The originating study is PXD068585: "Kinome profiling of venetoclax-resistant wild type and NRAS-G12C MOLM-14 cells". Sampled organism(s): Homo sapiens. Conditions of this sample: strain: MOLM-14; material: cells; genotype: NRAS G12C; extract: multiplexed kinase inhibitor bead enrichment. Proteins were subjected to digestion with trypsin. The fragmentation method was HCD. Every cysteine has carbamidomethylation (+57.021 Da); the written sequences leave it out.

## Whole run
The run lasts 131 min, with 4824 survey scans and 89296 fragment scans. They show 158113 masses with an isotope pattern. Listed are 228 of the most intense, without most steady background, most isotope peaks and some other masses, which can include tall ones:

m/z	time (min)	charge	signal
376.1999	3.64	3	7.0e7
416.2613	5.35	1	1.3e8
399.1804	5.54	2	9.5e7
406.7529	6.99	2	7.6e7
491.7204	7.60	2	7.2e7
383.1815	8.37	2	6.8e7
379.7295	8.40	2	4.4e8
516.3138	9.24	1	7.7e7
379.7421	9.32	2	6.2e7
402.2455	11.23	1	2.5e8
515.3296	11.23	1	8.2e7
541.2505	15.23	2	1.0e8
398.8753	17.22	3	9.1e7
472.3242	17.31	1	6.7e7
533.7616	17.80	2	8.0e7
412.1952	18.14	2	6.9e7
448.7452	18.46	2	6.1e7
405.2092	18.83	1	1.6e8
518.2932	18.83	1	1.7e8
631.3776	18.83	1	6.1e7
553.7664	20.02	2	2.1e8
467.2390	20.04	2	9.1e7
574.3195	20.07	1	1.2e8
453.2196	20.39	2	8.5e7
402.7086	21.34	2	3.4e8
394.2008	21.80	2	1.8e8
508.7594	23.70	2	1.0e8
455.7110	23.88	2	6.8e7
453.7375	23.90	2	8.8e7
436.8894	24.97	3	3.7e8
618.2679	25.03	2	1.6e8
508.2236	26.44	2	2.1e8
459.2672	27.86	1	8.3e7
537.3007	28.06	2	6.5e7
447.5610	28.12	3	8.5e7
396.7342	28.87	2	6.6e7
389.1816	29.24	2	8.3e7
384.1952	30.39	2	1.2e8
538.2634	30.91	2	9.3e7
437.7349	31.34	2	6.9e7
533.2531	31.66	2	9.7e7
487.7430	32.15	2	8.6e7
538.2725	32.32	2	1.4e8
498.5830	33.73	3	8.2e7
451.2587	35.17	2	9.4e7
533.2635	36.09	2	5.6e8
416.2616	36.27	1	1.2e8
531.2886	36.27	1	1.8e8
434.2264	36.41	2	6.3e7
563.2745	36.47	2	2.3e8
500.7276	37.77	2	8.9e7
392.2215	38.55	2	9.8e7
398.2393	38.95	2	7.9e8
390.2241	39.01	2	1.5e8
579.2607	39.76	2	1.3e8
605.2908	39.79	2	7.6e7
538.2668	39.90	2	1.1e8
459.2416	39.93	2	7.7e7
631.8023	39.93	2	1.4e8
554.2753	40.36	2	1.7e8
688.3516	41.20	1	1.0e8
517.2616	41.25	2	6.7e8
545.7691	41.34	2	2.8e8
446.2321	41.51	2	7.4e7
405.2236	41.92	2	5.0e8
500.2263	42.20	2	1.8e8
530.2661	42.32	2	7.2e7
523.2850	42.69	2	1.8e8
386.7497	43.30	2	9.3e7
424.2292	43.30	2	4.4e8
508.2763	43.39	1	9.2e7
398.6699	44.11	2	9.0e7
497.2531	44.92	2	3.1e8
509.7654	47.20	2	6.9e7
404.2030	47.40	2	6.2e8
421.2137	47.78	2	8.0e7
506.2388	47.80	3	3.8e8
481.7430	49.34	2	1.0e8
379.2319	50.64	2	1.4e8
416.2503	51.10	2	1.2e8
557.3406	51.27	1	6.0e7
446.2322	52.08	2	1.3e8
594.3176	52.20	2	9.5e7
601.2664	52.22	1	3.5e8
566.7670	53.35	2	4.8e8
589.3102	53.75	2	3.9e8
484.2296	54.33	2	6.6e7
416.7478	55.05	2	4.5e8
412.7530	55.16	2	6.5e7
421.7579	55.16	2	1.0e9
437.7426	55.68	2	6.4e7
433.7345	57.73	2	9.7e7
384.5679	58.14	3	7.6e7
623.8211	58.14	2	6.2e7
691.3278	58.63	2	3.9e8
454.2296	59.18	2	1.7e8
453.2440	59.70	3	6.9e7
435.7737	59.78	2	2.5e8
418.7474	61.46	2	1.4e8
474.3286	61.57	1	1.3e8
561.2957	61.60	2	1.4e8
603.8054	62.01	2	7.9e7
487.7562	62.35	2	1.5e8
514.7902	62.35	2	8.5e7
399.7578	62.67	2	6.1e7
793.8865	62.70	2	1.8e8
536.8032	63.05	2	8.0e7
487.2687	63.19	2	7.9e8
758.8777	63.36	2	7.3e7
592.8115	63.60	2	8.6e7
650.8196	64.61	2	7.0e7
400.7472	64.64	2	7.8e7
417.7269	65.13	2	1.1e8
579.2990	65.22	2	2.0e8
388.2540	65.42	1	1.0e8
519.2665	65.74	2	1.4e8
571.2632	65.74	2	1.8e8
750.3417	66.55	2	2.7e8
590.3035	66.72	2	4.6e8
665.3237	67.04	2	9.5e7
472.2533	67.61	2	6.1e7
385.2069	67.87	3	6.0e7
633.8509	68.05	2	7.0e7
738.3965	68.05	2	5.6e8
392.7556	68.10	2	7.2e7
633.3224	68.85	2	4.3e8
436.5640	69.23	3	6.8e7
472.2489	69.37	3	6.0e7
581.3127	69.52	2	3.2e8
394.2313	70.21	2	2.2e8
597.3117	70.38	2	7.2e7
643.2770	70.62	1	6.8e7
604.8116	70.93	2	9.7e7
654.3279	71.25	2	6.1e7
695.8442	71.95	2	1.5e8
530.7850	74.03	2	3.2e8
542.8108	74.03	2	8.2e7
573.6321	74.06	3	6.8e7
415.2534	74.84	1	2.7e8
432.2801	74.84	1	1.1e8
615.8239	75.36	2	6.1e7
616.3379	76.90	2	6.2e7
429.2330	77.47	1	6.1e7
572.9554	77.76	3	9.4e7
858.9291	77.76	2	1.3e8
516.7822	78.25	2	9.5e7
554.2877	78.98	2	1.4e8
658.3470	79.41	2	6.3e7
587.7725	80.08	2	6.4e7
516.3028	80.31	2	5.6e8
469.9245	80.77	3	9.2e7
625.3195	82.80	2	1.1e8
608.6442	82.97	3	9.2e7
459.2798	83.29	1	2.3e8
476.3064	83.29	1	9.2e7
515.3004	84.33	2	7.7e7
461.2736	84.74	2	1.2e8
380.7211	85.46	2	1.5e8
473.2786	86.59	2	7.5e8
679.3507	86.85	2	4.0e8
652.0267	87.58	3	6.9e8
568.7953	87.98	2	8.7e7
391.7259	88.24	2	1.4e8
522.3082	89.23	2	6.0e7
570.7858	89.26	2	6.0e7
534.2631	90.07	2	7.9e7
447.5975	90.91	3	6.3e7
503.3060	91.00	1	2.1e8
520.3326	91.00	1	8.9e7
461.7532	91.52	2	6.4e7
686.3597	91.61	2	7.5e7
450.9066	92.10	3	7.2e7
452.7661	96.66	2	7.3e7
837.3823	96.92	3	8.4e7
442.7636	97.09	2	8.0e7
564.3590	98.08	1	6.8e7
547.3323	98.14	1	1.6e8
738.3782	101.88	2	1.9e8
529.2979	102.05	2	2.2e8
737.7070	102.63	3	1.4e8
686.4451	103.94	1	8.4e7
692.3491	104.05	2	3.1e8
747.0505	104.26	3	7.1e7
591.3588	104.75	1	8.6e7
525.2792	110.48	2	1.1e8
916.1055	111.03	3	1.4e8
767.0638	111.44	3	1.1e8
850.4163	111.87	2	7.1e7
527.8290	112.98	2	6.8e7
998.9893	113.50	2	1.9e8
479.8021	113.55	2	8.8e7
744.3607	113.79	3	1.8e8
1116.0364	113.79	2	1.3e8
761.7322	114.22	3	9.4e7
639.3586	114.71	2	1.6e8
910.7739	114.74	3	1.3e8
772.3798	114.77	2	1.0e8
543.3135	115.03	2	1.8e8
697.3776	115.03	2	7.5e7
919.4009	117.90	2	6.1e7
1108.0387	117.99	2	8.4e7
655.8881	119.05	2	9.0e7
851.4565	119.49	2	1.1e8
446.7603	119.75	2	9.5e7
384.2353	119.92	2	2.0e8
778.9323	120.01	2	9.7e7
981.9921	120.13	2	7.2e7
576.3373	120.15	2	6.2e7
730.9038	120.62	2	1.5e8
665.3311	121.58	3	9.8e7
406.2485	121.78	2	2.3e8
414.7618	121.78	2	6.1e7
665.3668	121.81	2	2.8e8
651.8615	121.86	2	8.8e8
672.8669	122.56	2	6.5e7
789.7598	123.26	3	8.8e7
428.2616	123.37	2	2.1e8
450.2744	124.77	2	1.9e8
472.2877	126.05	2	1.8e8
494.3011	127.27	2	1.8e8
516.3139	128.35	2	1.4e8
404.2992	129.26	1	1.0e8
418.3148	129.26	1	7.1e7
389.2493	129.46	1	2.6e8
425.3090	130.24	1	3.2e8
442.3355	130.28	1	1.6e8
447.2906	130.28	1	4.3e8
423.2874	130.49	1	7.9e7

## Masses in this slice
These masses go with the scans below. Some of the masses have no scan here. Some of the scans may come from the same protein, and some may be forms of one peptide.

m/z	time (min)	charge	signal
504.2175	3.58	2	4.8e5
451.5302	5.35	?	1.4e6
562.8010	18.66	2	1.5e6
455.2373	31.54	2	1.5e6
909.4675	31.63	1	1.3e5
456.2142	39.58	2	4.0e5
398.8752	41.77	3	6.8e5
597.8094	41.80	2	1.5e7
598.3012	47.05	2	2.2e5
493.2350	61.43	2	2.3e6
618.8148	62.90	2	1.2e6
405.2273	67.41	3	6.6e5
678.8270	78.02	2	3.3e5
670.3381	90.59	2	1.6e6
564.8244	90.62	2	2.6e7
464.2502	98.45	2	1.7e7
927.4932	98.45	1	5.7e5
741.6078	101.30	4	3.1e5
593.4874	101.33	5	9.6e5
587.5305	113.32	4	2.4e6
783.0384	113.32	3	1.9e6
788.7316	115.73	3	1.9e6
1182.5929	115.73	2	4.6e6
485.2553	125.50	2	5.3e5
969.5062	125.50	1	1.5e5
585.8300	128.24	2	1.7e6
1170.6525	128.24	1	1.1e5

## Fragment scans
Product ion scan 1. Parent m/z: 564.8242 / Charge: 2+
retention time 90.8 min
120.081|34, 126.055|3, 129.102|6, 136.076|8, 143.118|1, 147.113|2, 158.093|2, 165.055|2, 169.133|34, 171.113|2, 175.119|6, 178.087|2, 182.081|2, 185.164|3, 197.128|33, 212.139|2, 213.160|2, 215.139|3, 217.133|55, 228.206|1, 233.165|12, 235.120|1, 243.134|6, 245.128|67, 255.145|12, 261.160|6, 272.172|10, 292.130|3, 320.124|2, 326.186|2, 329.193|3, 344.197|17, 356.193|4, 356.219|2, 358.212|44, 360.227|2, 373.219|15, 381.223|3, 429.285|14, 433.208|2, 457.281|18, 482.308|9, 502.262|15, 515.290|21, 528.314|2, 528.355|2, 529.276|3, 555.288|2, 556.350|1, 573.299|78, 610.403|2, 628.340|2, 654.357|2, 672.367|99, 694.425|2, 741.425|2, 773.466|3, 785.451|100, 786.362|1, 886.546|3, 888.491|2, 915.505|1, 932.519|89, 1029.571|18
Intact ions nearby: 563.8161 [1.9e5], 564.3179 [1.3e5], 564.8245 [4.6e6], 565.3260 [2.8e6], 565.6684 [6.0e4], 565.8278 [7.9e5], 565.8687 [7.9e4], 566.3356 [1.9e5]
Proposed sequence: VPFLVAETPR 0.99
Source protein: 5'-AMP-activated protein kinase catalytic subunit alpha-1 (PRKAA1, Q13131)
Peak identities:
y1+ 175.119
y2+ 272.172
y3+ 373.219
y4+ 502.262
y5+ 573.299
y6+ 672.367
y7+ 785.451
y8+ 932.519
y9+ 1029.571
y9++ 515.290
b2+ 197.128
b3+ 344.197
b4+ 457.281
b5+ 556.350
y1-NH3+ 158.093
y2-NH3+ 255.145
y3-NH3+ 356.193
y5-H2O+ 555.288
y6-H2O+ 654.357
b3-H2O+ 326.186
a2+ 169.133
a4+ 429.285
a5+ 528.355
internal VA-CO 143.118
internal VA 171.113
internal LV-CO 185.164
internal LV 213.160
internal PF-CO 217.133
internal FL-CO 233.165
internal PF 245.128
internal FL 261.160
internal PFL 358.212
internal FLV 360.227
internal PFLVA 528.314
imm F 120.081

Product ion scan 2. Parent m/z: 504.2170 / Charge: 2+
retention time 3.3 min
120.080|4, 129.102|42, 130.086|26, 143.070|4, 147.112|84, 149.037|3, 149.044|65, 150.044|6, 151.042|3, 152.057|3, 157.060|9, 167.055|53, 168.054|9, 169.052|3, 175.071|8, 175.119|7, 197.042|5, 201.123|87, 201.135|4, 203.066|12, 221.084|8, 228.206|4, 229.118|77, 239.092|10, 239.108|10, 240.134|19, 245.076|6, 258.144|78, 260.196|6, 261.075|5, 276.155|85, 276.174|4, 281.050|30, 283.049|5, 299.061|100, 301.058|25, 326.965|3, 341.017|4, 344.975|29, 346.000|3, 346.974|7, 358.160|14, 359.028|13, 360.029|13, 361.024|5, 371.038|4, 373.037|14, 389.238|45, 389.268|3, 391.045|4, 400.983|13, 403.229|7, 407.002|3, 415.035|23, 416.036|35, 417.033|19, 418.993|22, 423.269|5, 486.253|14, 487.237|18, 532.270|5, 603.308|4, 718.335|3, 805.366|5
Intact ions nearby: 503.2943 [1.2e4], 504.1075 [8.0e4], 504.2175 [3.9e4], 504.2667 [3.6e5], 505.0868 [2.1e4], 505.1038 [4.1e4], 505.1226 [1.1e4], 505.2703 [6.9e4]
Proposed sequence: SDSDAEAQGK 0.90
Source protein: 5'-AMP-activated protein kinase catalytic subunit alpha-1 (PRKAA1, Q13131)
Peak identities:
y1+ 147.112
y4+ 403.229
y5+ 532.270
y6+ 603.308
y7+ 718.335
y8+ 805.366
b2+ 203.066
y1-H2O+ 129.102
y1-NH3+ 130.086
a2+ 175.071

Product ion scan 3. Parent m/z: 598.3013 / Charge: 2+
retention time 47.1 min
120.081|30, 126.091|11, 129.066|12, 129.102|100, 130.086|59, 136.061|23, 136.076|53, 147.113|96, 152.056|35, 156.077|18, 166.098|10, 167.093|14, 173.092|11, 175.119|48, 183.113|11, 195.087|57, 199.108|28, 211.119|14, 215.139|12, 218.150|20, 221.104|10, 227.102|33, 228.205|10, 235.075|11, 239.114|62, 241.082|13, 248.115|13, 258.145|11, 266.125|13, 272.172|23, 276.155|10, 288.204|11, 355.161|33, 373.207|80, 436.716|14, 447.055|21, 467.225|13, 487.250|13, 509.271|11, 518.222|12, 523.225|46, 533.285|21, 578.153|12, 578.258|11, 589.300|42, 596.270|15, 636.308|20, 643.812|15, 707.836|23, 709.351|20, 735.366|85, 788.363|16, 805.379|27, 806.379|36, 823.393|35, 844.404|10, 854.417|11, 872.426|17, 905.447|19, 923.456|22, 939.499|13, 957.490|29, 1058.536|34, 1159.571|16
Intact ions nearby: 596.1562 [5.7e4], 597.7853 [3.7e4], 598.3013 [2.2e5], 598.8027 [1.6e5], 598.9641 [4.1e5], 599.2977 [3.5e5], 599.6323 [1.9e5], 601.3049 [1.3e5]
Proposed sequence: HTLDELNPQ(+0.98)K 0.99
Source protein: 5'-AMP-activated protein kinase catalytic subunit alpha-1 (PRKAA1, Q13131)
Peak identities:
y1+ 147.113
y2+ 276.155
y3+ 373.207
y4+ 487.250
y7+ 844.404
y8+ 957.490
y9+ 1058.536
b2+ 239.114
b4+ 467.225
b5+ 596.270
b6+ 709.351
b7+ 823.393
y1-H2O+ 129.102
y1-NH3+ 130.086
y2-H2O+ 258.145
b2-H2O+ 221.104
b5-H2O+ 578.258
b7-H2O+ 805.379
a2+ 211.119
precursor-H2O++ 589.300

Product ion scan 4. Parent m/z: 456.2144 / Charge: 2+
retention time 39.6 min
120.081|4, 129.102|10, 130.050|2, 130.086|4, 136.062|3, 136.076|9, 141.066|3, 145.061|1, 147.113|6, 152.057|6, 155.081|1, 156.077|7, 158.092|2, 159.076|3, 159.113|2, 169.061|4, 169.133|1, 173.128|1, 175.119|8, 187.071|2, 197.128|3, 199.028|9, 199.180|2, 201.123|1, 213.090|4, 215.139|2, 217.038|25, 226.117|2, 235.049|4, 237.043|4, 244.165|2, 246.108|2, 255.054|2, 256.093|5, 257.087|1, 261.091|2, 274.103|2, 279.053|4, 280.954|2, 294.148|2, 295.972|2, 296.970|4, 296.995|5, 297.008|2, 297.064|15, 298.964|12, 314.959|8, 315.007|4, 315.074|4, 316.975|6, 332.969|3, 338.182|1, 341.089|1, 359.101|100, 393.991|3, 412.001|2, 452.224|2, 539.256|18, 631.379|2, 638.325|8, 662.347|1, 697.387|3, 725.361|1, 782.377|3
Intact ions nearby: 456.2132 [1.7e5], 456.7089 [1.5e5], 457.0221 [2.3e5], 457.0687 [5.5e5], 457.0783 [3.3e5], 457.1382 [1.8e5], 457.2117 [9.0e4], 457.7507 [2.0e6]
Proposed sequence: (+42.01)-SGSVSNYR 0.85
Source protein: 5'-AMP-activated protein kinase catalytic subunit alpha-1 (PRKAA1, Q13131)
Peak identities:
y1+ 175.119
y2+ 338.182
y3+ 452.224
y4+ 539.256
y5+ 638.325
y6+ 725.361
y7+ 782.377
b1+ 130.050
b2+ 187.071
b3+ 274.103
y1-NH3+ 158.092
b2-H2O+ 169.061
b3-H2O+ 256.093
a2+ 159.076
a3+ 246.108
imm Y 136.076

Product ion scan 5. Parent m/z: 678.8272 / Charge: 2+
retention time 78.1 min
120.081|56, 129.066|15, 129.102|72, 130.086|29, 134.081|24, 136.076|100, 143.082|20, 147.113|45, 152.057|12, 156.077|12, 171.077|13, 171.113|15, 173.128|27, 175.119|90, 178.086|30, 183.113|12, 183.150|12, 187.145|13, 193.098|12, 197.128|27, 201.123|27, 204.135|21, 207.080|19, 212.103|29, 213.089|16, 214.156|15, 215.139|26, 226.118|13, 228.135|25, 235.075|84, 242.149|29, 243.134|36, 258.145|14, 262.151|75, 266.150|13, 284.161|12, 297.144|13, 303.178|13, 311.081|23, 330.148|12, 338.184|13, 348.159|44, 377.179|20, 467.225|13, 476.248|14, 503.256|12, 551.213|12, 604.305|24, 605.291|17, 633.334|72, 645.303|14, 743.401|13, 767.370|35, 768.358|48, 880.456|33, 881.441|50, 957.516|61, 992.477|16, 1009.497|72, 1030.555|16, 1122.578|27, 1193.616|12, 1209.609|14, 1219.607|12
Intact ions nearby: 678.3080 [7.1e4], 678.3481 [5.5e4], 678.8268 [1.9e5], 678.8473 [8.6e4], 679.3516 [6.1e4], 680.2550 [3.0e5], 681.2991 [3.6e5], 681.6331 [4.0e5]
Proposed sequence: M(+15.99)SLQLYQ(+0.98)VDSR 0.80; M(+15.99)SLQ(+0.98)LYQVDSR 0.10
Source protein: 5'-AMP-activated protein kinase catalytic subunit alpha-1 (PRKAA1, Q13131)
Peak identities, assuming the first:
y1+ 175.119
y2+ 262.151
y3+ 377.179
y4+ 476.248
y5+ 605.291
y6+ 768.358
y7+ 881.441
y8+ 1009.497
y9+ 1122.578
y10+ 1209.609
b2+ 235.075
b3+ 348.159
y8-NH3+ 992.477
b2-CH4SO+ 171.077
b3-CH4SO+ 284.161
b3-H2O+ 330.148
a2+ 207.080
imm Y 136.076

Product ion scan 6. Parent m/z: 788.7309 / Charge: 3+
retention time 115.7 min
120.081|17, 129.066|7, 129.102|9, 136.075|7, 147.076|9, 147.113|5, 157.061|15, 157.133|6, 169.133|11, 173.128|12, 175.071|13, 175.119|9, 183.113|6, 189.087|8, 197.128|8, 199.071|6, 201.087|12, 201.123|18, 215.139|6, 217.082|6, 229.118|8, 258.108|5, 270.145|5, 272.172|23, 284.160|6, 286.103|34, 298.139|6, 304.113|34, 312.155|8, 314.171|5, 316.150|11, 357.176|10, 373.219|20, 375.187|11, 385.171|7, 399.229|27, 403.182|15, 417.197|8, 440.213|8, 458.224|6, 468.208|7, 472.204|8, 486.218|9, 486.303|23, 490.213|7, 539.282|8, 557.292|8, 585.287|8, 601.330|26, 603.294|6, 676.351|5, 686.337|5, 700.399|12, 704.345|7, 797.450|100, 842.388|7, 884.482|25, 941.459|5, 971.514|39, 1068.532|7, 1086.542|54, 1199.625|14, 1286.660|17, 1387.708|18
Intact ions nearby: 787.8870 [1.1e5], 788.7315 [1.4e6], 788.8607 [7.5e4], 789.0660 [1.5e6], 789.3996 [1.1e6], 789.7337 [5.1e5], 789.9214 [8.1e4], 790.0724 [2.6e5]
Proposed sequence: SSEVSLTSSVTSLDSSPVDLTPR 0.99
Source protein: 5'-AMP-activated protein kinase catalytic subunit alpha-1 (PRKAA1, Q13131)
Peak identities:
y1+ 175.119
y2+ 272.172
y3+ 373.219
y4+ 486.303
y5+ 601.330
y6+ 700.399
y7+ 797.450
y7++ 399.229
y8+ 884.482
y9+ 971.514
y10+ 1086.542
y11+ 1199.625
y12+ 1286.660
y13+ 1387.708
b2+ 175.071
b3+ 304.113
b4+ 403.182
b5+ 490.213
b6+ 603.294
b7+ 704.345
y10-H2O+ 1068.532
b2-H2O+ 157.061
b3-H2O+ 286.103
b4-H2O+ 385.171
b5-H2O+ 472.204
b6-H2O+ 585.287
b7-H2O+ 686.337
a2+ 147.076
a4+ 375.187
a7+ 676.351
internal PV-CO 169.133
internal SL-CO 173.128
internal SL-H2O 183.113
internal TS 189.087
internal PV 197.128
internal SE-H2O 199.071
internal SL 201.123
internal LT 215.139
internal SE 217.082
internal EV 229.118
internal SPV 284.160
internal SEV-H2O 298.139
internal PVD 312.155
internal SEV 316.150
internal TSLD 417.197

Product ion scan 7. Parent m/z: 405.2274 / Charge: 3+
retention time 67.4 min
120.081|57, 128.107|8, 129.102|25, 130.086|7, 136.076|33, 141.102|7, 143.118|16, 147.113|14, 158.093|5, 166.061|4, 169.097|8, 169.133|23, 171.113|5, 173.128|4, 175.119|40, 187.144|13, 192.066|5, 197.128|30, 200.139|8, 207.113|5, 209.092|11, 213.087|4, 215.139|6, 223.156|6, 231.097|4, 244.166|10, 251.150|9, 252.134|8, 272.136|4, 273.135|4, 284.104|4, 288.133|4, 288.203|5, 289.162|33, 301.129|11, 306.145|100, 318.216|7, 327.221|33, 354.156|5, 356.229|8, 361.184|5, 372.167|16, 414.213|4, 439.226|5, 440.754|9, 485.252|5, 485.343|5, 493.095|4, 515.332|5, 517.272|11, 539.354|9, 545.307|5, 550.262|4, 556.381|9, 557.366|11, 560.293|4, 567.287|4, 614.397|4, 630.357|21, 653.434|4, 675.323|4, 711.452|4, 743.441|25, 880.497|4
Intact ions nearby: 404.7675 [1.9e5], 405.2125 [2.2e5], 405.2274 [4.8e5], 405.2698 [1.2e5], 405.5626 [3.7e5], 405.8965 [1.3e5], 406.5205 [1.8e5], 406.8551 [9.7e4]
Proposed sequence: VAYHLIIDNR 0.99
Source protein: 5'-AMP-activated protein kinase catalytic subunit alpha-1 (PRKAA1, Q13131) (or a close relative)
Peak identities:
y1+ 175.119
y2+ 289.162
y4+ 517.272
y5+ 630.357
y6+ 743.441
y7+ 880.497
y7++ 440.754
b2+ 171.113
y1-NH3+ 158.093
y2-NH3+ 272.136
a2+ 143.118
internal AYH 372.167
internal YHL 414.213
internal AYHL 485.252
imm Y 136.076

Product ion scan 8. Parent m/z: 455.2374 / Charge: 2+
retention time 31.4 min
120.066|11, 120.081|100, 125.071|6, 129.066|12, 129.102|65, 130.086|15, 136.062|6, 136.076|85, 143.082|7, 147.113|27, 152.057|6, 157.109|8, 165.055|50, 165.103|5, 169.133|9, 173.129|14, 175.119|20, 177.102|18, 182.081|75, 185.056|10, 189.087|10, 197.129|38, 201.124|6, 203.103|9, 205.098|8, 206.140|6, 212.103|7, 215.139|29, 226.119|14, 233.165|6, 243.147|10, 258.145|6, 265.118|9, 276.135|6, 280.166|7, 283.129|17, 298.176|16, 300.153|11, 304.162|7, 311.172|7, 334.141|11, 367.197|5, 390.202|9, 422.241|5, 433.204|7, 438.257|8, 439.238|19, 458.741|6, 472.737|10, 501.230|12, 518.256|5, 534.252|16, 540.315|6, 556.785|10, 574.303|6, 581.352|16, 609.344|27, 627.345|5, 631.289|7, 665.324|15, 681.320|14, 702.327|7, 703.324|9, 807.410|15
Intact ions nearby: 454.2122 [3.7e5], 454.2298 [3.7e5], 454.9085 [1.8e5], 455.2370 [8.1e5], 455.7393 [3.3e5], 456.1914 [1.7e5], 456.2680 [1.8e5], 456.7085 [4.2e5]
Proposed sequence: KNPVTSTY 0.95
Source protein: 5'-AMP-activated protein kinase catalytic subunit alpha-1 (PRKAA1, Q13131)
Peak identities:
y1+ 182.081
y2+ 283.129
b2+ 243.147
b5+ 540.315
b6+ 627.345
y2-H2O+ 265.118
b2-NH3+ 226.119
b4-NH3+ 422.241
internal PVT-H2O 280.166
internal PVT 298.176
internal NPV 311.172
imm Y 136.076

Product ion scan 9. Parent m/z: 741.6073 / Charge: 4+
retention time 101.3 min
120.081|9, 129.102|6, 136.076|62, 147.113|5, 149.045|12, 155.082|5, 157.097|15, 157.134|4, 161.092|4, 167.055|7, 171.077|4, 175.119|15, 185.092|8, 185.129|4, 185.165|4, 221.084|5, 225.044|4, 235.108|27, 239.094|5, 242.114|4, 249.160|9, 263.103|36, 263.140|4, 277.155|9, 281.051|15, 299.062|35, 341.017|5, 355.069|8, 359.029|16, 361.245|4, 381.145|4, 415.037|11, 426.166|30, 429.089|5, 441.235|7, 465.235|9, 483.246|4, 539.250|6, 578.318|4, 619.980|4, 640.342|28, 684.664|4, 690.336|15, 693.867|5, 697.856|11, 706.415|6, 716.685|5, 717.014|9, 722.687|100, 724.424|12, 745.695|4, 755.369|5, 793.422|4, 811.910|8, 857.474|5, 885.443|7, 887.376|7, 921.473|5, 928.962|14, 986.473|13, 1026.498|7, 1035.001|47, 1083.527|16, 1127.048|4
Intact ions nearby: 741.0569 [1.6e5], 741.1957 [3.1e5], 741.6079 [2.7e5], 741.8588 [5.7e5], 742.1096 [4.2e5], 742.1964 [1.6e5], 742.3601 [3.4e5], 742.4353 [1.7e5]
Proposed sequence: DFYLATSPPDSFLDDHHLTRPHPER 0.99
Source protein: 5'-AMP-activated protein kinase catalytic subunit alpha-1 (PRKAA1, Q13131)
Peak identities:
y1+ 175.119
y10++ 640.342
y11++ 697.856
y12++ 755.369
y13++ 811.910
y14++ 885.443
y15++ 928.962
y16++ 986.473
y17++ 1035.001
y17+++ 690.336
y18++ 1083.527
y18+++ 722.687
y19++ 1127.048
b2+ 263.103
b3+ 426.166
b4+ 539.250
a2+ 235.108
internal SP-CO 157.097
internal LA-CO 157.134
internal SP 185.092
internal LA 185.129
internal YL-CO 249.160
internal YL 277.155
imm F 120.081
imm Y 136.076

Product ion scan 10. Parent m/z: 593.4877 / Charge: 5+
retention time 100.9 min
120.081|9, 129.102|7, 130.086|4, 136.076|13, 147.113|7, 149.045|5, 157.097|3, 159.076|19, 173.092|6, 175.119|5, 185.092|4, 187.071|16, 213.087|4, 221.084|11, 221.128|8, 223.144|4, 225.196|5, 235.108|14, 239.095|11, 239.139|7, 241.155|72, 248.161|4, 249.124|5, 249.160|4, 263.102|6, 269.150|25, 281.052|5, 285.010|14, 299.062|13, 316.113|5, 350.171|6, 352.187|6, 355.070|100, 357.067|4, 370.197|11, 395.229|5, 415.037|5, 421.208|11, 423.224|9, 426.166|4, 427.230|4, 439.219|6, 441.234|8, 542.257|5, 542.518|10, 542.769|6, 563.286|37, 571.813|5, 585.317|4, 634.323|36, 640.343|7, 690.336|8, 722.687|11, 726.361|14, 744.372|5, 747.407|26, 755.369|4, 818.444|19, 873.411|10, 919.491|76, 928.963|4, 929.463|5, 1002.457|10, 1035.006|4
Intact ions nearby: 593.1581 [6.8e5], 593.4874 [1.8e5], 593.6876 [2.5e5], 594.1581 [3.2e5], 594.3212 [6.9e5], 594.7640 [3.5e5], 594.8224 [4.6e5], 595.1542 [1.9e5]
The same neutral mass as scan 9, in a different charge state and at about the same time. The peaks in common include that scan's b3+, y1+, y10++, y12++, y15++, y17++, y17+++ and y18+++.
Proposed sequence: DFYLATSPPDSFLDDHHLTRPHPER 0.90
Source protein: 5'-AMP-activated protein kinase catalytic subunit alpha-1 (PRKAA1, Q13131)
Peak identities:
y1+ 175.119
y9++ 571.813
y10++ 640.343
y10+++ 427.230
y12++ 755.369
y15++ 928.963
y17++ 1035.006
y17+++ 690.336
y18+++ 722.687
b2+ 263.102
b3+ 426.166
a2+ 235.108
imm F 120.081
imm Y 136.076
y15++ iso1 929.463

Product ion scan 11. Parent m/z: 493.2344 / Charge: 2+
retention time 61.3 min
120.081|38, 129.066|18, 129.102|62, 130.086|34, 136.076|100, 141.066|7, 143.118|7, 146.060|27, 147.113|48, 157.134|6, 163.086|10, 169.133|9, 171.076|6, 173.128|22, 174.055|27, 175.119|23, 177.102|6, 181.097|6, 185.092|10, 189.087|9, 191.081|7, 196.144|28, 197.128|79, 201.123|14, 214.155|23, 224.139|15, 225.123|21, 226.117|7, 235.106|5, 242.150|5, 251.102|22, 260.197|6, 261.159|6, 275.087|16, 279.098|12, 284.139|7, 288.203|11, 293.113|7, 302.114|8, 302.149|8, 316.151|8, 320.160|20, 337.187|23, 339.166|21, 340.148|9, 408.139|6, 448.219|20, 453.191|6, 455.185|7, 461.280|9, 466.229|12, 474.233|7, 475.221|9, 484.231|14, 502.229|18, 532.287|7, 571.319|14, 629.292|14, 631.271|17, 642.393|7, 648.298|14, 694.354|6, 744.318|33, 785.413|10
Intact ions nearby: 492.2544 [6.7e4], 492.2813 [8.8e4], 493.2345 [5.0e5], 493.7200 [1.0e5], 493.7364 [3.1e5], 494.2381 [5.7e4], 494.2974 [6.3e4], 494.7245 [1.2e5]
Proposed sequence: QLDYEW(+3.99)K 0.90
Source protein: 5'-AMP-activated protein kinase catalytic subunit alpha-1 (PRKAA1, Q13131)
Peak identities:
y1+ 147.113
y2+ 337.187
y3+ 466.229
y4+ 629.292
y5+ 744.318
b2+ 242.150
y1-H2O+ 129.102
y1-NH3+ 130.086
y2-NH3+ 320.160
y3-H2O+ 448.219
b2-H2O+ 224.139
b2-NH3+ 225.123
b3-H2O+ 339.166
b3-NH3+ 340.148
b4-H2O+ 502.229
b5-H2O+ 631.271
a2+ 214.155
precursor-H2O++ 484.231
internal DY-CO 251.102
internal DY 279.098
internal YE 293.113
internal DYE 408.139
imm Y 136.076

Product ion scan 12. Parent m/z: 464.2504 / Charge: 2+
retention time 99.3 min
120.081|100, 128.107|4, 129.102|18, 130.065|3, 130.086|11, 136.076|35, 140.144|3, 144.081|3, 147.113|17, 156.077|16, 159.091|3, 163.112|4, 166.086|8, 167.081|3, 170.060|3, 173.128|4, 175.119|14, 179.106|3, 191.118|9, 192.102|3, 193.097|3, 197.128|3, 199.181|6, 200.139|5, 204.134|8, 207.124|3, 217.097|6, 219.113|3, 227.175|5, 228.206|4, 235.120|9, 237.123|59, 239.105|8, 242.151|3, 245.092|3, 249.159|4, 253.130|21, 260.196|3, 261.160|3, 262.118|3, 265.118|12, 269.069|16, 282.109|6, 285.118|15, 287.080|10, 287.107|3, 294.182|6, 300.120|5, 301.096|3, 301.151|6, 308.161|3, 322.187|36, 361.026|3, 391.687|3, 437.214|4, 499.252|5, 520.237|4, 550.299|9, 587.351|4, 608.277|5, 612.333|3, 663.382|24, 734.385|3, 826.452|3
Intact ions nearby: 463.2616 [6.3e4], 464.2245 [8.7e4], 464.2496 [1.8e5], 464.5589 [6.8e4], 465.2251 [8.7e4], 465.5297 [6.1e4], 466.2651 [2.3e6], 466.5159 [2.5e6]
Proposed sequence: TYLLDFR 0.99
Source protein: 5'-AMP-activated protein kinase catalytic subunit alpha-1 (PRKAA1, Q13131)
Peak identities:
y1+ 175.119
y2+ 322.187
y3+ 437.214
y4+ 550.299
y5+ 663.382
y6+ 826.452
b2+ 265.118
a2+ 237.123
internal LL-CO 199.181
internal LL 227.175
imm F 120.081
imm Y 136.076

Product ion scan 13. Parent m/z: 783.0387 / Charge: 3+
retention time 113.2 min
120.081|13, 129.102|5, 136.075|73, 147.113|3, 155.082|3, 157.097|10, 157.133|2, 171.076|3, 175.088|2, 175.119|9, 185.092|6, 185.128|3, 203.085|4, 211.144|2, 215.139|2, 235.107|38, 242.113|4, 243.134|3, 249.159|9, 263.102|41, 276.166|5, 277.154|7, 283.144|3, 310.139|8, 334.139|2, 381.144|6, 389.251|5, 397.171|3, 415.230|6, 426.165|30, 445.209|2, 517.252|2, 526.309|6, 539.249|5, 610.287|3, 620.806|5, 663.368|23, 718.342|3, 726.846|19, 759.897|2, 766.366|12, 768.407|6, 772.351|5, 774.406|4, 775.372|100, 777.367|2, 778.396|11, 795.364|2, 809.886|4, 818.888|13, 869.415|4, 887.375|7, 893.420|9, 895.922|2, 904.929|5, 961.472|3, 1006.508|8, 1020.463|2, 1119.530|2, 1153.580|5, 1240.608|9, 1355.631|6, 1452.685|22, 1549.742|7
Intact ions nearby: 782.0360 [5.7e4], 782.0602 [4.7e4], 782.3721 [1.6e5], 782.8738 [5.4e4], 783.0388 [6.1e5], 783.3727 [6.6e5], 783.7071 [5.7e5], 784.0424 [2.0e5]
Compared with scan 9, the neutral mass is about 616.31 Da lighter. Recurring here: scan 9's b2+, b3+, b4+ and y1+. Moved by the same mass, divided by the ion's charge: scan 9's y15++ to 620.806 (y10++ here), y17++ to 726.846 (y12++ here), y18++ to 775.372 (y13++ here), y19++ to 818.888 (y14++ here).
Proposed sequence: DFYLATSPPDSFLDDHHLTR 0.99
Source protein: 5'-AMP-activated protein kinase catalytic subunit alpha-1 (PRKAA1, Q13131)
Peak identities:
y1+ 175.119
y2+ 276.166
y3+ 389.251
y4+ 526.309
y5+ 663.368
y6+ 778.396
y7+ 893.420
y8+ 1006.508
y9+ 1153.580
y10+ 1240.608
y10++ 620.806
y11+ 1355.631
y12+ 1452.685
y12++ 726.846
y13+ 1549.742
y13++ 775.372
y14++ 818.888
y15++ 869.415
y16++ 904.929
y17++ 961.472
b2+ 263.102
b3+ 426.165
b4+ 539.249
b5+ 610.287
y13-H2O++ 766.366
y14-H2O++ 809.886
y16-H2O++ 895.922
a2+ 235.107
precursor-NH3+++ 777.367
internal SP-CO 157.097
internal LA-CO 157.133
internal SP 185.092
internal LA 185.128
internal LT 215.139
internal YL-CO 249.159
internal YL 277.154
internal PPD 310.139
internal SPPD 397.171
imm F 120.081
imm Y 136.075

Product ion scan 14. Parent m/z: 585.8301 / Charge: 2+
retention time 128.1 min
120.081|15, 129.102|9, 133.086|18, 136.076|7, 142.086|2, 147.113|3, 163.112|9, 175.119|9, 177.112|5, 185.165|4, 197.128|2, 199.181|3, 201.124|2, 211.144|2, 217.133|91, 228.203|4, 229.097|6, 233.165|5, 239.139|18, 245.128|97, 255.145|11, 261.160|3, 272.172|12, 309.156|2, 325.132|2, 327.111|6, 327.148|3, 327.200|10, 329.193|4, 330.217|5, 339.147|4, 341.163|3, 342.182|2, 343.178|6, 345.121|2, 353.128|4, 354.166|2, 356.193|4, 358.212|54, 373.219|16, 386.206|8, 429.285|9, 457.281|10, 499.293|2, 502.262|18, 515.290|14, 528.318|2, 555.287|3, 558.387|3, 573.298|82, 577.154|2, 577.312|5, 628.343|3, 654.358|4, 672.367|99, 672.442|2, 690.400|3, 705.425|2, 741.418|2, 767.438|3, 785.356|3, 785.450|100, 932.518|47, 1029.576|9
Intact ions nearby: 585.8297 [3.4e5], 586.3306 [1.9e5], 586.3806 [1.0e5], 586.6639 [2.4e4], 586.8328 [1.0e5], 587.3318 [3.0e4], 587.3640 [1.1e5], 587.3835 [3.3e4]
Against scan 1, the neutral mass is about 42.01 Da heavier. The peaks in common include that scan's y3+, y4+, y5+, y6+, y7+, y8+, y9+ and y9++. Moved by the same mass: that scan's b2+ to 239.139, b3+ to 386.206, b4+ to 499.293.
Proposed sequence: (+42.01)-VPFLVAETPR 0.85
Source protein: 5'-AMP-activated protein kinase catalytic subunit alpha-1 (PRKAA1, Q13131)
Peak identities:
y1+ 175.119
y2+ 272.172
y3+ 373.219
y4+ 502.262
y5+ 573.298
y6+ 672.367
y7+ 785.450
y8+ 932.518
y9+ 1029.576
y9++ 515.290
b1+ 142.086
b2+ 239.139
b3+ 386.206
b4+ 499.293
y2-NH3+ 255.145
y3-NH3+ 356.193
y5-H2O+ 555.287
y6-H2O+ 654.358
y7-H2O+ 767.438
a2+ 211.144
a3+ 358.212
precursor-NH3++ 577.312
internal PF-CO 217.133
internal FL-CO 233.165
internal PF 245.128
internal FL 261.160
internal PFLV 457.281
internal PFLVA 528.318
imm F 120.081

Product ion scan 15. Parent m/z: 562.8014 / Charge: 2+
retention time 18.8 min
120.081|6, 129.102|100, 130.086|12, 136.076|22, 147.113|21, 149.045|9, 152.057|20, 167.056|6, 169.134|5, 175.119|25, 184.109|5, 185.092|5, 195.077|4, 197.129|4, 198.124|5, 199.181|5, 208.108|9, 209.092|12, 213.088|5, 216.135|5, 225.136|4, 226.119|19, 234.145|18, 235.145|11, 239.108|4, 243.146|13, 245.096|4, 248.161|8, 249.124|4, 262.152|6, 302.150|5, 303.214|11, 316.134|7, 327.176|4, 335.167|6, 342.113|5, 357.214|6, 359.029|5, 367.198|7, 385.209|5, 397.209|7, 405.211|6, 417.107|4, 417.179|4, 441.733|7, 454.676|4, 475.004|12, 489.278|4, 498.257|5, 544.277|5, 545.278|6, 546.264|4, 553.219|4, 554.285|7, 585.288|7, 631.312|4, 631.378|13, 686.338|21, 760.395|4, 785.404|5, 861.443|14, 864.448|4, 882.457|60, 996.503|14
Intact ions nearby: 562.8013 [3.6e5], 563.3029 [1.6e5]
Against scan 8, this peptide measures about 215.13 Da heavier. The peaks in common include that scan's b2+. Moved by the same mass: scan 8's y1+ to 397.209 (y3+ here), y2+ to 498.257 (y4+ here).
Proposed sequence: KNPVTSTYSK 0.99
Source protein: 5'-AMP-activated protein kinase catalytic subunit alpha-1 (PRKAA1, Q13131)
Peak identities:
y1+ 147.113
y2+ 234.145
y3+ 397.209
y4+ 498.257
y5+ 585.288
y6+ 686.338
y7+ 785.404
y8+ 882.457
y8++ 441.733
y9+ 996.503
b2+ 243.146
y1-H2O+ 129.102
y1-NH3+ 130.086
y2-H2O+ 216.135
y8-H2O+ 864.448
b2-H2O+ 225.136
b2-NH3+ 226.119
precursor-NH3++ 554.285
internal PVTS 385.209
imm Y 136.076

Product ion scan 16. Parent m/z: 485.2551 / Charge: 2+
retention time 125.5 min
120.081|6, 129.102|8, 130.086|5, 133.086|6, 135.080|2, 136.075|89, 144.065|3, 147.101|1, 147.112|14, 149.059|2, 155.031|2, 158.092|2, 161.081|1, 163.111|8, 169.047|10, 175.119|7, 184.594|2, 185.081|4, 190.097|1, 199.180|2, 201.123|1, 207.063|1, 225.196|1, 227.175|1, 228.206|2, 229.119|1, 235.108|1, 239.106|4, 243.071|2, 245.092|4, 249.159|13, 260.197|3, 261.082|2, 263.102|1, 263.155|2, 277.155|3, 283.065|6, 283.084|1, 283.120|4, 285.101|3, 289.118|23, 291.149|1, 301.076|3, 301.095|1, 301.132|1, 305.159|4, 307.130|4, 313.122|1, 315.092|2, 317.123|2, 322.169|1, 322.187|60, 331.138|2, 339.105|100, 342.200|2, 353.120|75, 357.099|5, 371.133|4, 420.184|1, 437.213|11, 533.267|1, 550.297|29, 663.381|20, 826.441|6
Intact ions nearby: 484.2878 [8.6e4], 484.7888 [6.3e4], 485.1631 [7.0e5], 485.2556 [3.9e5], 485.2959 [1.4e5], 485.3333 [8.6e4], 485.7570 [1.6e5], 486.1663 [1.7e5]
Relative to scan 12, the neutral mass is about 42.01 Da heavier. The peaks in common include that scan's y1+, y2+, y3+, y4+, y5+ and y6+. Moved by the same mass: that scan's b2+ to 307.130.
Proposed sequence: (+42.01)-TYLLDFR 0.90
Source protein: 5'-AMP-activated protein kinase catalytic subunit alpha-1 (PRKAA1, Q13131)
Peak identities:
y1+ 175.119
y2+ 322.187
y3+ 437.213
y4+ 550.297
y5+ 663.381
y6+ 826.441
b1+ 144.065
b2+ 307.130
y1-NH3+ 158.092
y2-NH3+ 305.159
y3-NH3+ 420.184
y4-NH3+ 533.267
b2-H2O+ 289.118
internal LL-CO 199.180
internal LD-CO 201.123
internal LL 227.175
internal LD 229.119
internal DF-CO 235.108
internal YL-CO 249.159
internal DF 263.102
internal YL 277.155
internal LLD 342.200
imm F 120.081
imm Y 136.075

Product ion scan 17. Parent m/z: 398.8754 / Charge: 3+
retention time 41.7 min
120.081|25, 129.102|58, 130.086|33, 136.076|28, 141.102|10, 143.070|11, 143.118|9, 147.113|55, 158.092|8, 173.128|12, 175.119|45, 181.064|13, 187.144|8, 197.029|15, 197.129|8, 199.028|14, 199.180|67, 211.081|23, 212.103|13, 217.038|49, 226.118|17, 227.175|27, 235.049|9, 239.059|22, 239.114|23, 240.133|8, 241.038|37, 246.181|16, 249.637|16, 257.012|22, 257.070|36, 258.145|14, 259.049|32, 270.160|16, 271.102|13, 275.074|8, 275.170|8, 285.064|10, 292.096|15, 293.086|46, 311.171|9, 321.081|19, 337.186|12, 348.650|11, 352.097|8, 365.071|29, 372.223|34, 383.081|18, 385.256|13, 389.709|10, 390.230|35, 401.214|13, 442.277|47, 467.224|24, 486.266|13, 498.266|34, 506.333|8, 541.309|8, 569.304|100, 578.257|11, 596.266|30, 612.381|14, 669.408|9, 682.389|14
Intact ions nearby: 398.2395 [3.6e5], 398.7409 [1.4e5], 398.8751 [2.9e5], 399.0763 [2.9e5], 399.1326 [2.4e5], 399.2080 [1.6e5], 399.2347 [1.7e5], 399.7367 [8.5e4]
Relative to scan 3, this peptide measures about 0.98 Da lighter. Shared peaks include that scan's b2+, b4+, b5+ and y1+. Shifted by that mass: that scan's y2+ to 275.170, y3+ to 372.223, y4+ to 486.266.
Proposed sequence: HTLDELNPQK 0.99
Source protein: 5'-AMP-activated protein kinase catalytic subunit alpha-1 (PRKAA1, Q13131)
Peak identities:
y1+ 147.113
y2+ 275.170
y3+ 372.223
y4+ 486.266
b2+ 239.114
b4+ 467.224
b5+ 596.266
y1-H2O+ 129.102
y1-NH3+ 130.086
y2-NH3+ 258.145
b5-H2O+ 578.257

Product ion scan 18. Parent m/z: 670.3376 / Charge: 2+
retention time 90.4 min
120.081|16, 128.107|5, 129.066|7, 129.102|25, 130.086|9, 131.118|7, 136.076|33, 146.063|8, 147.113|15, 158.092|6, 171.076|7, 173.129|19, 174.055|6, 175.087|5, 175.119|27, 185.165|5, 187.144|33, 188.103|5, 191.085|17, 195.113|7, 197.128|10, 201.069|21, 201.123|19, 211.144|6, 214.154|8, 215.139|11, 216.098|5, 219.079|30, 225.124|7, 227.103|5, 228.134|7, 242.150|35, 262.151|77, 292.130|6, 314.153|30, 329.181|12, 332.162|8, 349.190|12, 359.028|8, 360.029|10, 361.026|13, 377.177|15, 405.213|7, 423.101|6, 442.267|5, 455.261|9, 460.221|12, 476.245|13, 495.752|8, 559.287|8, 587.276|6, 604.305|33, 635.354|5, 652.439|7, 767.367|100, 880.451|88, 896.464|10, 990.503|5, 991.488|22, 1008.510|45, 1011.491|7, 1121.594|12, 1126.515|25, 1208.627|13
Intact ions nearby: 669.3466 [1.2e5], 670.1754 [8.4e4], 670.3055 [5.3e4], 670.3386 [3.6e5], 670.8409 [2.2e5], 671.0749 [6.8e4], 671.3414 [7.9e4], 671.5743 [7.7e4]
Proposed sequence: MSLQLYQVDSR 0.99
Source protein: 5'-AMP-activated protein kinase catalytic subunit alpha-1 (PRKAA1, Q13131)
Peak identities:
y1+ 175.119
y2+ 262.151
y3+ 377.177
y4+ 476.245
y5+ 604.305
y6+ 767.367
y7+ 880.451
y8+ 1008.510
y9+ 1121.594
y10+ 1208.627
b2+ 219.079
b3+ 332.162
b4+ 460.221
y1-NH3+ 158.092
y5-NH3+ 587.276
y8-H2O+ 990.503
y8-NH3+ 991.488
y8-H2O++ 495.752
b2-H2O+ 201.069
b3-H2O+ 314.153
a2+ 191.085
internal SL-CO 173.129
internal SL 201.123
internal LQ-CO 214.154
internal QV 228.134
internal LQ 242.150
internal YQ 292.130
internal SLQ 329.181
internal QLY 405.213
internal SLQL 442.267
imm Y 136.076

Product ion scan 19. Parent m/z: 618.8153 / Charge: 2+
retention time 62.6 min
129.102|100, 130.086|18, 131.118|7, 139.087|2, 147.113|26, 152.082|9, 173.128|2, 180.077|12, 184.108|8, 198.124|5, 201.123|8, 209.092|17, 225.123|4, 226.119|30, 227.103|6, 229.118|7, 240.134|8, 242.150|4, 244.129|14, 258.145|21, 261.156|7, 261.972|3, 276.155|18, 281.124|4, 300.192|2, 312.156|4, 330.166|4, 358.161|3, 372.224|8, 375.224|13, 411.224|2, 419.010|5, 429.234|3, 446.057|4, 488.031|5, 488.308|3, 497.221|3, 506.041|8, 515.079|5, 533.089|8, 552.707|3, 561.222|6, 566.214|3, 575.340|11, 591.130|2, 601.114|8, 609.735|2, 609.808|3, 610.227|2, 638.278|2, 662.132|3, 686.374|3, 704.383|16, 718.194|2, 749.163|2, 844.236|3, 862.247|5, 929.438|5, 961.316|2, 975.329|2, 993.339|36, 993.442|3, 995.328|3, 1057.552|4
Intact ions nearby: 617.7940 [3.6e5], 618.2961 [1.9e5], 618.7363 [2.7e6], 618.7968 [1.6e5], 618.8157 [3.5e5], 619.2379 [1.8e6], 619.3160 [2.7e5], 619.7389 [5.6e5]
Compared with scan 17, this peptide measures about 42.01 Da heavier. Recurring here: scan 17's y1+ and y3+. Shifted by that mass: scan 17's b2+ to 281.124, b5+ to 638.278.
Proposed sequence: (+42.01)-HTLDELNPQK 0.75
Source protein: 5'-AMP-activated protein kinase catalytic subunit alpha-1 (PRKAA1, Q13131), if the peptide is right
Peak identities:
y1+ 147.113
y3+ 372.224
y9+ 1057.552
b1+ 180.077
b2+ 281.124
b5+ 638.278
y1-H2O+ 129.102
y1-NH3+ 130.086
y2-NH3+ 258.145
a1+ 152.082
precursor-H2O++ 609.808

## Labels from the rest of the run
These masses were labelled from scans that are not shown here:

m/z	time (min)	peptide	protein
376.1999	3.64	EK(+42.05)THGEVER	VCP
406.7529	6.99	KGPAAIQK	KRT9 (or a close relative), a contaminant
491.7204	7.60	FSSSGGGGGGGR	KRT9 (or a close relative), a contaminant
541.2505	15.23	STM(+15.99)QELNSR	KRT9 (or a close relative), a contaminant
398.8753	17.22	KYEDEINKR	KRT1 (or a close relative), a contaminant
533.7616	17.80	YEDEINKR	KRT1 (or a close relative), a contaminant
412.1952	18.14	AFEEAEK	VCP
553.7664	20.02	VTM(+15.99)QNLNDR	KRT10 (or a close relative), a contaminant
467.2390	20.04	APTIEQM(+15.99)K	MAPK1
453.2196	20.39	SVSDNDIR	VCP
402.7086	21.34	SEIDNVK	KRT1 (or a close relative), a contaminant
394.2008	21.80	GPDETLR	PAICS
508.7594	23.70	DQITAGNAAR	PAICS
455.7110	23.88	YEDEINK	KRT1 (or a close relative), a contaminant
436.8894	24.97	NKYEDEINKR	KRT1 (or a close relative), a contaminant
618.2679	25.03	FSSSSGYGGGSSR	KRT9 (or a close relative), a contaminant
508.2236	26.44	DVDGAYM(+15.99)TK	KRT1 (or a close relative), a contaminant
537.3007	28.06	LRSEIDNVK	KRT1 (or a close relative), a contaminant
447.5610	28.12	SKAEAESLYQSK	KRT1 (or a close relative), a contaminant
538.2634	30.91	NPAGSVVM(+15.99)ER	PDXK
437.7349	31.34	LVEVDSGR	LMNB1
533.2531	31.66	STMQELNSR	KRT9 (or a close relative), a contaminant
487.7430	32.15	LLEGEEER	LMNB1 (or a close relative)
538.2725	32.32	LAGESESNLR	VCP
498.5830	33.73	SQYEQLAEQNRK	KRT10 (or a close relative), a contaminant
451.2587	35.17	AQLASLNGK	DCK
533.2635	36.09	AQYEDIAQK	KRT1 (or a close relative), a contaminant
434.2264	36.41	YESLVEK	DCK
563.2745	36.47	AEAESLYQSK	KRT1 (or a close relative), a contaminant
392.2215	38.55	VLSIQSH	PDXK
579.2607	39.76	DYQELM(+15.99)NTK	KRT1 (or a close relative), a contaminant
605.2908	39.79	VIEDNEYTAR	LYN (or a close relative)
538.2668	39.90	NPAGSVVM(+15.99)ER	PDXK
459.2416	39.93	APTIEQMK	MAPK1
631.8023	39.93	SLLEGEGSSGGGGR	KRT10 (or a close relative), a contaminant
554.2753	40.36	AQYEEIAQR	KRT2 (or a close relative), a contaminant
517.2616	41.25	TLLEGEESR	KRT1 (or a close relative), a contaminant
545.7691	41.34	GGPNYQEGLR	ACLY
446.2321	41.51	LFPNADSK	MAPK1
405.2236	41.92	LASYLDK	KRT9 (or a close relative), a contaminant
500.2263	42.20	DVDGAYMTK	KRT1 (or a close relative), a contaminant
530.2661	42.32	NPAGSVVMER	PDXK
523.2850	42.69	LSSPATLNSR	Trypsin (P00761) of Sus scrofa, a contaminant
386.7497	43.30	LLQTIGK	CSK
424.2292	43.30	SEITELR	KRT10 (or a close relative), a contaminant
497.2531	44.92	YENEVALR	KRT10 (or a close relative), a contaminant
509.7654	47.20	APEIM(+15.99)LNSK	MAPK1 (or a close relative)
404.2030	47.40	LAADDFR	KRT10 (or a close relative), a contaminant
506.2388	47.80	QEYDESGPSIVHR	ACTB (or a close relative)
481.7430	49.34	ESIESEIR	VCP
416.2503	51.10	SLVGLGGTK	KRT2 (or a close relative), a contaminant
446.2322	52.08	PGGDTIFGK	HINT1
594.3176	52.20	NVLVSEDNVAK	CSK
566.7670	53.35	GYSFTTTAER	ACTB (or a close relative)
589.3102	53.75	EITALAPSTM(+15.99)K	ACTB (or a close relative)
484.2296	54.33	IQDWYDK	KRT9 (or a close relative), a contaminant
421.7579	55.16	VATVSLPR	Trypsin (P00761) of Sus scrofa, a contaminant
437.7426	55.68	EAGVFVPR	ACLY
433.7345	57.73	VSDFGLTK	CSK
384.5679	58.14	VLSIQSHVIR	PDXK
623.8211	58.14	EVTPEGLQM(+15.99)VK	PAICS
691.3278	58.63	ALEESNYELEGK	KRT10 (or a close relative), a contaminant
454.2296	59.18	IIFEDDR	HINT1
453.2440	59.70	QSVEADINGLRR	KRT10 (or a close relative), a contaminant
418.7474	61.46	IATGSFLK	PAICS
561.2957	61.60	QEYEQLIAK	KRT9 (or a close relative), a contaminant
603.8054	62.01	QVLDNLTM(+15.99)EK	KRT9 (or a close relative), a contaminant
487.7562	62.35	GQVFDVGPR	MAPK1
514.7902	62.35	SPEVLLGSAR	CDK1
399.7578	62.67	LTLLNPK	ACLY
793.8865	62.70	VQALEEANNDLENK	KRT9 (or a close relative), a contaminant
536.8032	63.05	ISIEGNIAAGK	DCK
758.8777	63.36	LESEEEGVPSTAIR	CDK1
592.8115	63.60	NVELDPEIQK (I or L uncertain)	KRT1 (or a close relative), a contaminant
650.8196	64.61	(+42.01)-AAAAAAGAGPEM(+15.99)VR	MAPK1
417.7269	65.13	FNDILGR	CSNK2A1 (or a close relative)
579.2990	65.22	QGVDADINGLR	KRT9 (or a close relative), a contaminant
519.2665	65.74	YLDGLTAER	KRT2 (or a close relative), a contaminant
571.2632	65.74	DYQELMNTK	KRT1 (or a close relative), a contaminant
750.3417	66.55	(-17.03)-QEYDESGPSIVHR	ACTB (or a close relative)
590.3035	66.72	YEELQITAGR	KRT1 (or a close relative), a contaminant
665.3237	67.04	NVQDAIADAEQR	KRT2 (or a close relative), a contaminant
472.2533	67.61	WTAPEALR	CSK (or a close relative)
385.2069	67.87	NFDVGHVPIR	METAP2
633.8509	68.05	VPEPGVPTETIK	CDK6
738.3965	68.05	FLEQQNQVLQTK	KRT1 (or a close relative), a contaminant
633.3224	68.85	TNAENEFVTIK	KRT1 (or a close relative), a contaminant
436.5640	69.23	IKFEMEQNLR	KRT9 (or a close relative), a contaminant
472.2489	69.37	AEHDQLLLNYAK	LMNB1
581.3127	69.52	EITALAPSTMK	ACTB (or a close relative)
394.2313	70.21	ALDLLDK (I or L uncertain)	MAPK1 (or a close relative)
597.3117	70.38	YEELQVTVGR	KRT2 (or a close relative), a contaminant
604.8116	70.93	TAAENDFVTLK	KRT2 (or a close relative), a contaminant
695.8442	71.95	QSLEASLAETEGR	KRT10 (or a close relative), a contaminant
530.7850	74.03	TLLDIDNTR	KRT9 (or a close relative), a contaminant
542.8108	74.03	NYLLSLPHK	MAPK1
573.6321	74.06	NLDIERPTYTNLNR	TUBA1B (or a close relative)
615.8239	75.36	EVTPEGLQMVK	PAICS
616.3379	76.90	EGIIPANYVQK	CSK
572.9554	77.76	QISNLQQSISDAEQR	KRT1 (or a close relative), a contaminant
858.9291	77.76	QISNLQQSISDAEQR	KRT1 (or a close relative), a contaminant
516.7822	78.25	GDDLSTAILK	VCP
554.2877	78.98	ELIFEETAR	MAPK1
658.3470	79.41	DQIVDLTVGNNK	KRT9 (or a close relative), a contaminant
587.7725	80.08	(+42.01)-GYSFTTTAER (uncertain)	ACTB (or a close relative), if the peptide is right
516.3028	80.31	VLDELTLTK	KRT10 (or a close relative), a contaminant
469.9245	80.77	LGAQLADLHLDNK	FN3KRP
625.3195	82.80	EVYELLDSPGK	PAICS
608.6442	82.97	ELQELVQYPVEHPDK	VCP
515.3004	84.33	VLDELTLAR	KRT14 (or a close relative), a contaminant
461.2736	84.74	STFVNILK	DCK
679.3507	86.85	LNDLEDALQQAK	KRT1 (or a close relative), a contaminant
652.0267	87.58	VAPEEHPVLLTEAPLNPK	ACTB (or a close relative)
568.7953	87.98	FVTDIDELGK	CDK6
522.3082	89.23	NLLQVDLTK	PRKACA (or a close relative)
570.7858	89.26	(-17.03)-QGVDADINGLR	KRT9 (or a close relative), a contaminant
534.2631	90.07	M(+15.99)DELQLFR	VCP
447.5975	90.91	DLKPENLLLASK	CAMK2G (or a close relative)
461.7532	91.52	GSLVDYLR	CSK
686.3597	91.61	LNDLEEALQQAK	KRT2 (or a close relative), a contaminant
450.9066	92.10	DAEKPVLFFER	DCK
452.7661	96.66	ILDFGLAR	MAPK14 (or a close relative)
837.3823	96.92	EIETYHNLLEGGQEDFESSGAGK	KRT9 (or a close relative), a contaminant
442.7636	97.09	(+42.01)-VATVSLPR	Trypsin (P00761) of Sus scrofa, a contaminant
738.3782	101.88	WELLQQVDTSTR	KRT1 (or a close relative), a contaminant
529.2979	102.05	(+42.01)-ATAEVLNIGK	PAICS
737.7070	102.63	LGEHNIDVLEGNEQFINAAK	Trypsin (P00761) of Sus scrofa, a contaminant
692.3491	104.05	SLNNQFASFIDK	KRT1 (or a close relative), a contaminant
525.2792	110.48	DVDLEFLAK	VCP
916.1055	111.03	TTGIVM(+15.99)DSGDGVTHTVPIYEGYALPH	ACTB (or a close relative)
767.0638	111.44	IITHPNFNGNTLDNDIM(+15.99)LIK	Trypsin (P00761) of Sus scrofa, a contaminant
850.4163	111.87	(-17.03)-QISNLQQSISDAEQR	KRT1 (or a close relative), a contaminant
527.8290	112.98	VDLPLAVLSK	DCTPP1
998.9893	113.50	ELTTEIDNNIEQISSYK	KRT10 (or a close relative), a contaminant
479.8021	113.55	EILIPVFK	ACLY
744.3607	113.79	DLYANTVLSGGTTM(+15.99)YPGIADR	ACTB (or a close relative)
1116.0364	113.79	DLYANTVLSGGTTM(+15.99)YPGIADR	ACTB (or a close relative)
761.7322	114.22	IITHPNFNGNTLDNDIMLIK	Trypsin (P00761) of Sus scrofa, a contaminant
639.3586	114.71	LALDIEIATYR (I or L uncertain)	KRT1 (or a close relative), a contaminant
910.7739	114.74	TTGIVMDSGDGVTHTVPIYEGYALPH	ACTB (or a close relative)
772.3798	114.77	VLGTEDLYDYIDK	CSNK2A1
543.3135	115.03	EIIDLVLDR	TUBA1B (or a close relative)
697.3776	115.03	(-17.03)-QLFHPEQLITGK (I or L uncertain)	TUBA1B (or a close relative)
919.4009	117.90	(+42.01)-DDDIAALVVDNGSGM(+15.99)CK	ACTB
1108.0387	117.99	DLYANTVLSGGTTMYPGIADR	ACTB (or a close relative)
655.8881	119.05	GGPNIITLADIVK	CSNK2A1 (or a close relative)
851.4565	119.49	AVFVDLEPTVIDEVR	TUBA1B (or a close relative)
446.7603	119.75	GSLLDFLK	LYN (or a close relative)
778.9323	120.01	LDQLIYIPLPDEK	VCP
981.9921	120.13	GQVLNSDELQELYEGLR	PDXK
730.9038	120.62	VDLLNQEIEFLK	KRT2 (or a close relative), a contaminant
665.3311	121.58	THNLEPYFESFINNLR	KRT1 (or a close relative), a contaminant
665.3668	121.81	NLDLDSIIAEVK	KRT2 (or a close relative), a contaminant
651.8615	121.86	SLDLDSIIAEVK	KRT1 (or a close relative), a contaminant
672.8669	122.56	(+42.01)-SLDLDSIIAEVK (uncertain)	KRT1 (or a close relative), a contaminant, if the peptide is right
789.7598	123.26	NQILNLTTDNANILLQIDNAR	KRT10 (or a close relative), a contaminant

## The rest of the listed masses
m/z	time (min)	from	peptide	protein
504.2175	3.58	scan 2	SDSDAEAQGK	PRKAA1
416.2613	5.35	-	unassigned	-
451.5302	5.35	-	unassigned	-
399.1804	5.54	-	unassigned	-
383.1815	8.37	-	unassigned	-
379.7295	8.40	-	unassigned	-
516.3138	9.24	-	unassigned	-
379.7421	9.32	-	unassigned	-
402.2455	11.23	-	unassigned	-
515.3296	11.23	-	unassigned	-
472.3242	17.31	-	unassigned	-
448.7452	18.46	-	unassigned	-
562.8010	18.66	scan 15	KNPVTSTYSK	PRKAA1
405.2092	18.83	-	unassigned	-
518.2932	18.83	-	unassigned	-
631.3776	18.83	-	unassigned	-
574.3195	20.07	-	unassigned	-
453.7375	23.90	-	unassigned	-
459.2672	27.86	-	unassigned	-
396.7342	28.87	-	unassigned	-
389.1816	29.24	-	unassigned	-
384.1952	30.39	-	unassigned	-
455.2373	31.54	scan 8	KNPVTSTY	PRKAA1
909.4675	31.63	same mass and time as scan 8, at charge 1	KNPVTSTY	PRKAA1
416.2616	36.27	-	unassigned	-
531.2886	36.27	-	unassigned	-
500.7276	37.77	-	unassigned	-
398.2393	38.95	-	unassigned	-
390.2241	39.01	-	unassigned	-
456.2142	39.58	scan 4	(+42.01)-SGSVSNYR	PRKAA1
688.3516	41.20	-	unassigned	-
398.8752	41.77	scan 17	HTLDELNPQK	PRKAA1
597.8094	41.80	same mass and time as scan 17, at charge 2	HTLDELNPQK	PRKAA1
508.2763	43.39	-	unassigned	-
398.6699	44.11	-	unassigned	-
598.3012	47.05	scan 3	HTLDELNPQ(+0.98)K	PRKAA1
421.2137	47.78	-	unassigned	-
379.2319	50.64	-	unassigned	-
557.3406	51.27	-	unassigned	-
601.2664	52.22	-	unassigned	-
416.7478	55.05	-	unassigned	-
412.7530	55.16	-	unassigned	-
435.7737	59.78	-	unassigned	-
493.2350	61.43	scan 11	QLDYEW(+3.99)K	PRKAA1
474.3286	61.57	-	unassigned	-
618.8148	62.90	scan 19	(+42.01)-HTLDELNPQK (uncertain)	PRKAA1, if the peptide is right
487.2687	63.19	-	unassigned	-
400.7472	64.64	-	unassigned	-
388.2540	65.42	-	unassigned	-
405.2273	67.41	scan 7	VAYHLIIDNR	PRKAA1 (or a close relative)
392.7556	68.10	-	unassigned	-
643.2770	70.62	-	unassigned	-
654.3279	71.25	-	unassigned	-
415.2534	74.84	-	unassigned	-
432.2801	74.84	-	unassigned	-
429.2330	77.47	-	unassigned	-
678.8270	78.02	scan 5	M(+15.99)SLQLYQ(+0.98)VDSR (site uncertain)	PRKAA1
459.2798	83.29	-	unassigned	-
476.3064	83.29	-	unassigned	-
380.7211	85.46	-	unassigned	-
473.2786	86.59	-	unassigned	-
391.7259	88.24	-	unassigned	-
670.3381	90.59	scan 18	MSLQLYQVDSR	PRKAA1
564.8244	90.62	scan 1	VPFLVAETPR	PRKAA1
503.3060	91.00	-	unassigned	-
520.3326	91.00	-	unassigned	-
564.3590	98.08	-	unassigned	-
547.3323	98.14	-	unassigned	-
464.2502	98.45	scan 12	TYLLDFR	PRKAA1
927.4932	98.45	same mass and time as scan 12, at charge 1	TYLLDFR	PRKAA1
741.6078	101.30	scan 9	DFYLATSPPDSFLDDHHLTRPHPER	PRKAA1
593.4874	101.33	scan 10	DFYLATSPPDSFLDDHHLTRPHPER	PRKAA1
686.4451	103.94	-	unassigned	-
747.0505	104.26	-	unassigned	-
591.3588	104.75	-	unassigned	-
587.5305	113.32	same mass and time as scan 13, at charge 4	DFYLATSPPDSFLDDHHLTR	PRKAA1
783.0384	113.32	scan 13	DFYLATSPPDSFLDDHHLTR	PRKAA1
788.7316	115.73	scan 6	SSEVSLTSSVTSLDSSPVDLTPR	PRKAA1
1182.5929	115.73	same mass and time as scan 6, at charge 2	SSEVSLTSSVTSLDSSPVDLTPR	PRKAA1
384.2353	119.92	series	probably an ethoxylated polymer, one of a series with steps of C2H4O	-
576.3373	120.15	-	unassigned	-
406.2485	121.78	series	probably an ethoxylated polymer, one of a series with steps of C2H4O	-
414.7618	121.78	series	probably an ethoxylated polymer, one of a series with steps of C2H4O	-
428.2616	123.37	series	probably an ethoxylated polymer, one of a series with steps of C2H4O	-
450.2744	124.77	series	probably an ethoxylated polymer, one of a series with steps of C2H4O	-
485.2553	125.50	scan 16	(+42.01)-TYLLDFR	PRKAA1
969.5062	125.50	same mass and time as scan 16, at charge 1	(+42.01)-TYLLDFR	PRKAA1
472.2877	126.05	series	probably an ethoxylated polymer, one of a series with steps of C2H4O	-
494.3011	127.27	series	probably an ethoxylated polymer, one of a series with steps of C2H4O	-
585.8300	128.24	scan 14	(+42.01)-VPFLVAETPR	PRKAA1
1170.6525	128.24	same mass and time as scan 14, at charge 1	(+42.01)-VPFLVAETPR	PRKAA1
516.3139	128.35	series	probably an ethoxylated polymer, one of a series with steps of C2H4O	-
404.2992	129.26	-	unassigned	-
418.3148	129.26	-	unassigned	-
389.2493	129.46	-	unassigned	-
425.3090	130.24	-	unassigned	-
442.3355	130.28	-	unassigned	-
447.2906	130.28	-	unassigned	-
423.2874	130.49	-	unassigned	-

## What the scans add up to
- Scans 1, 2, 3, 4, 5, 6, 7, 8, 9, 10, 11, 12, 13, 14, 15, 16, 17 and 18: 13 peptides of 5'-AMP-activated protein kinase catalytic subunit alpha-1 (PRKAA1, Q13131). These scans cover residues 333-342, 350-384, 387-396, 430-436, 448-475, 494-501 and 506-538 of its 559 residues. 1 of the peptides could also come from a close relative. Scan 19 may belong here too.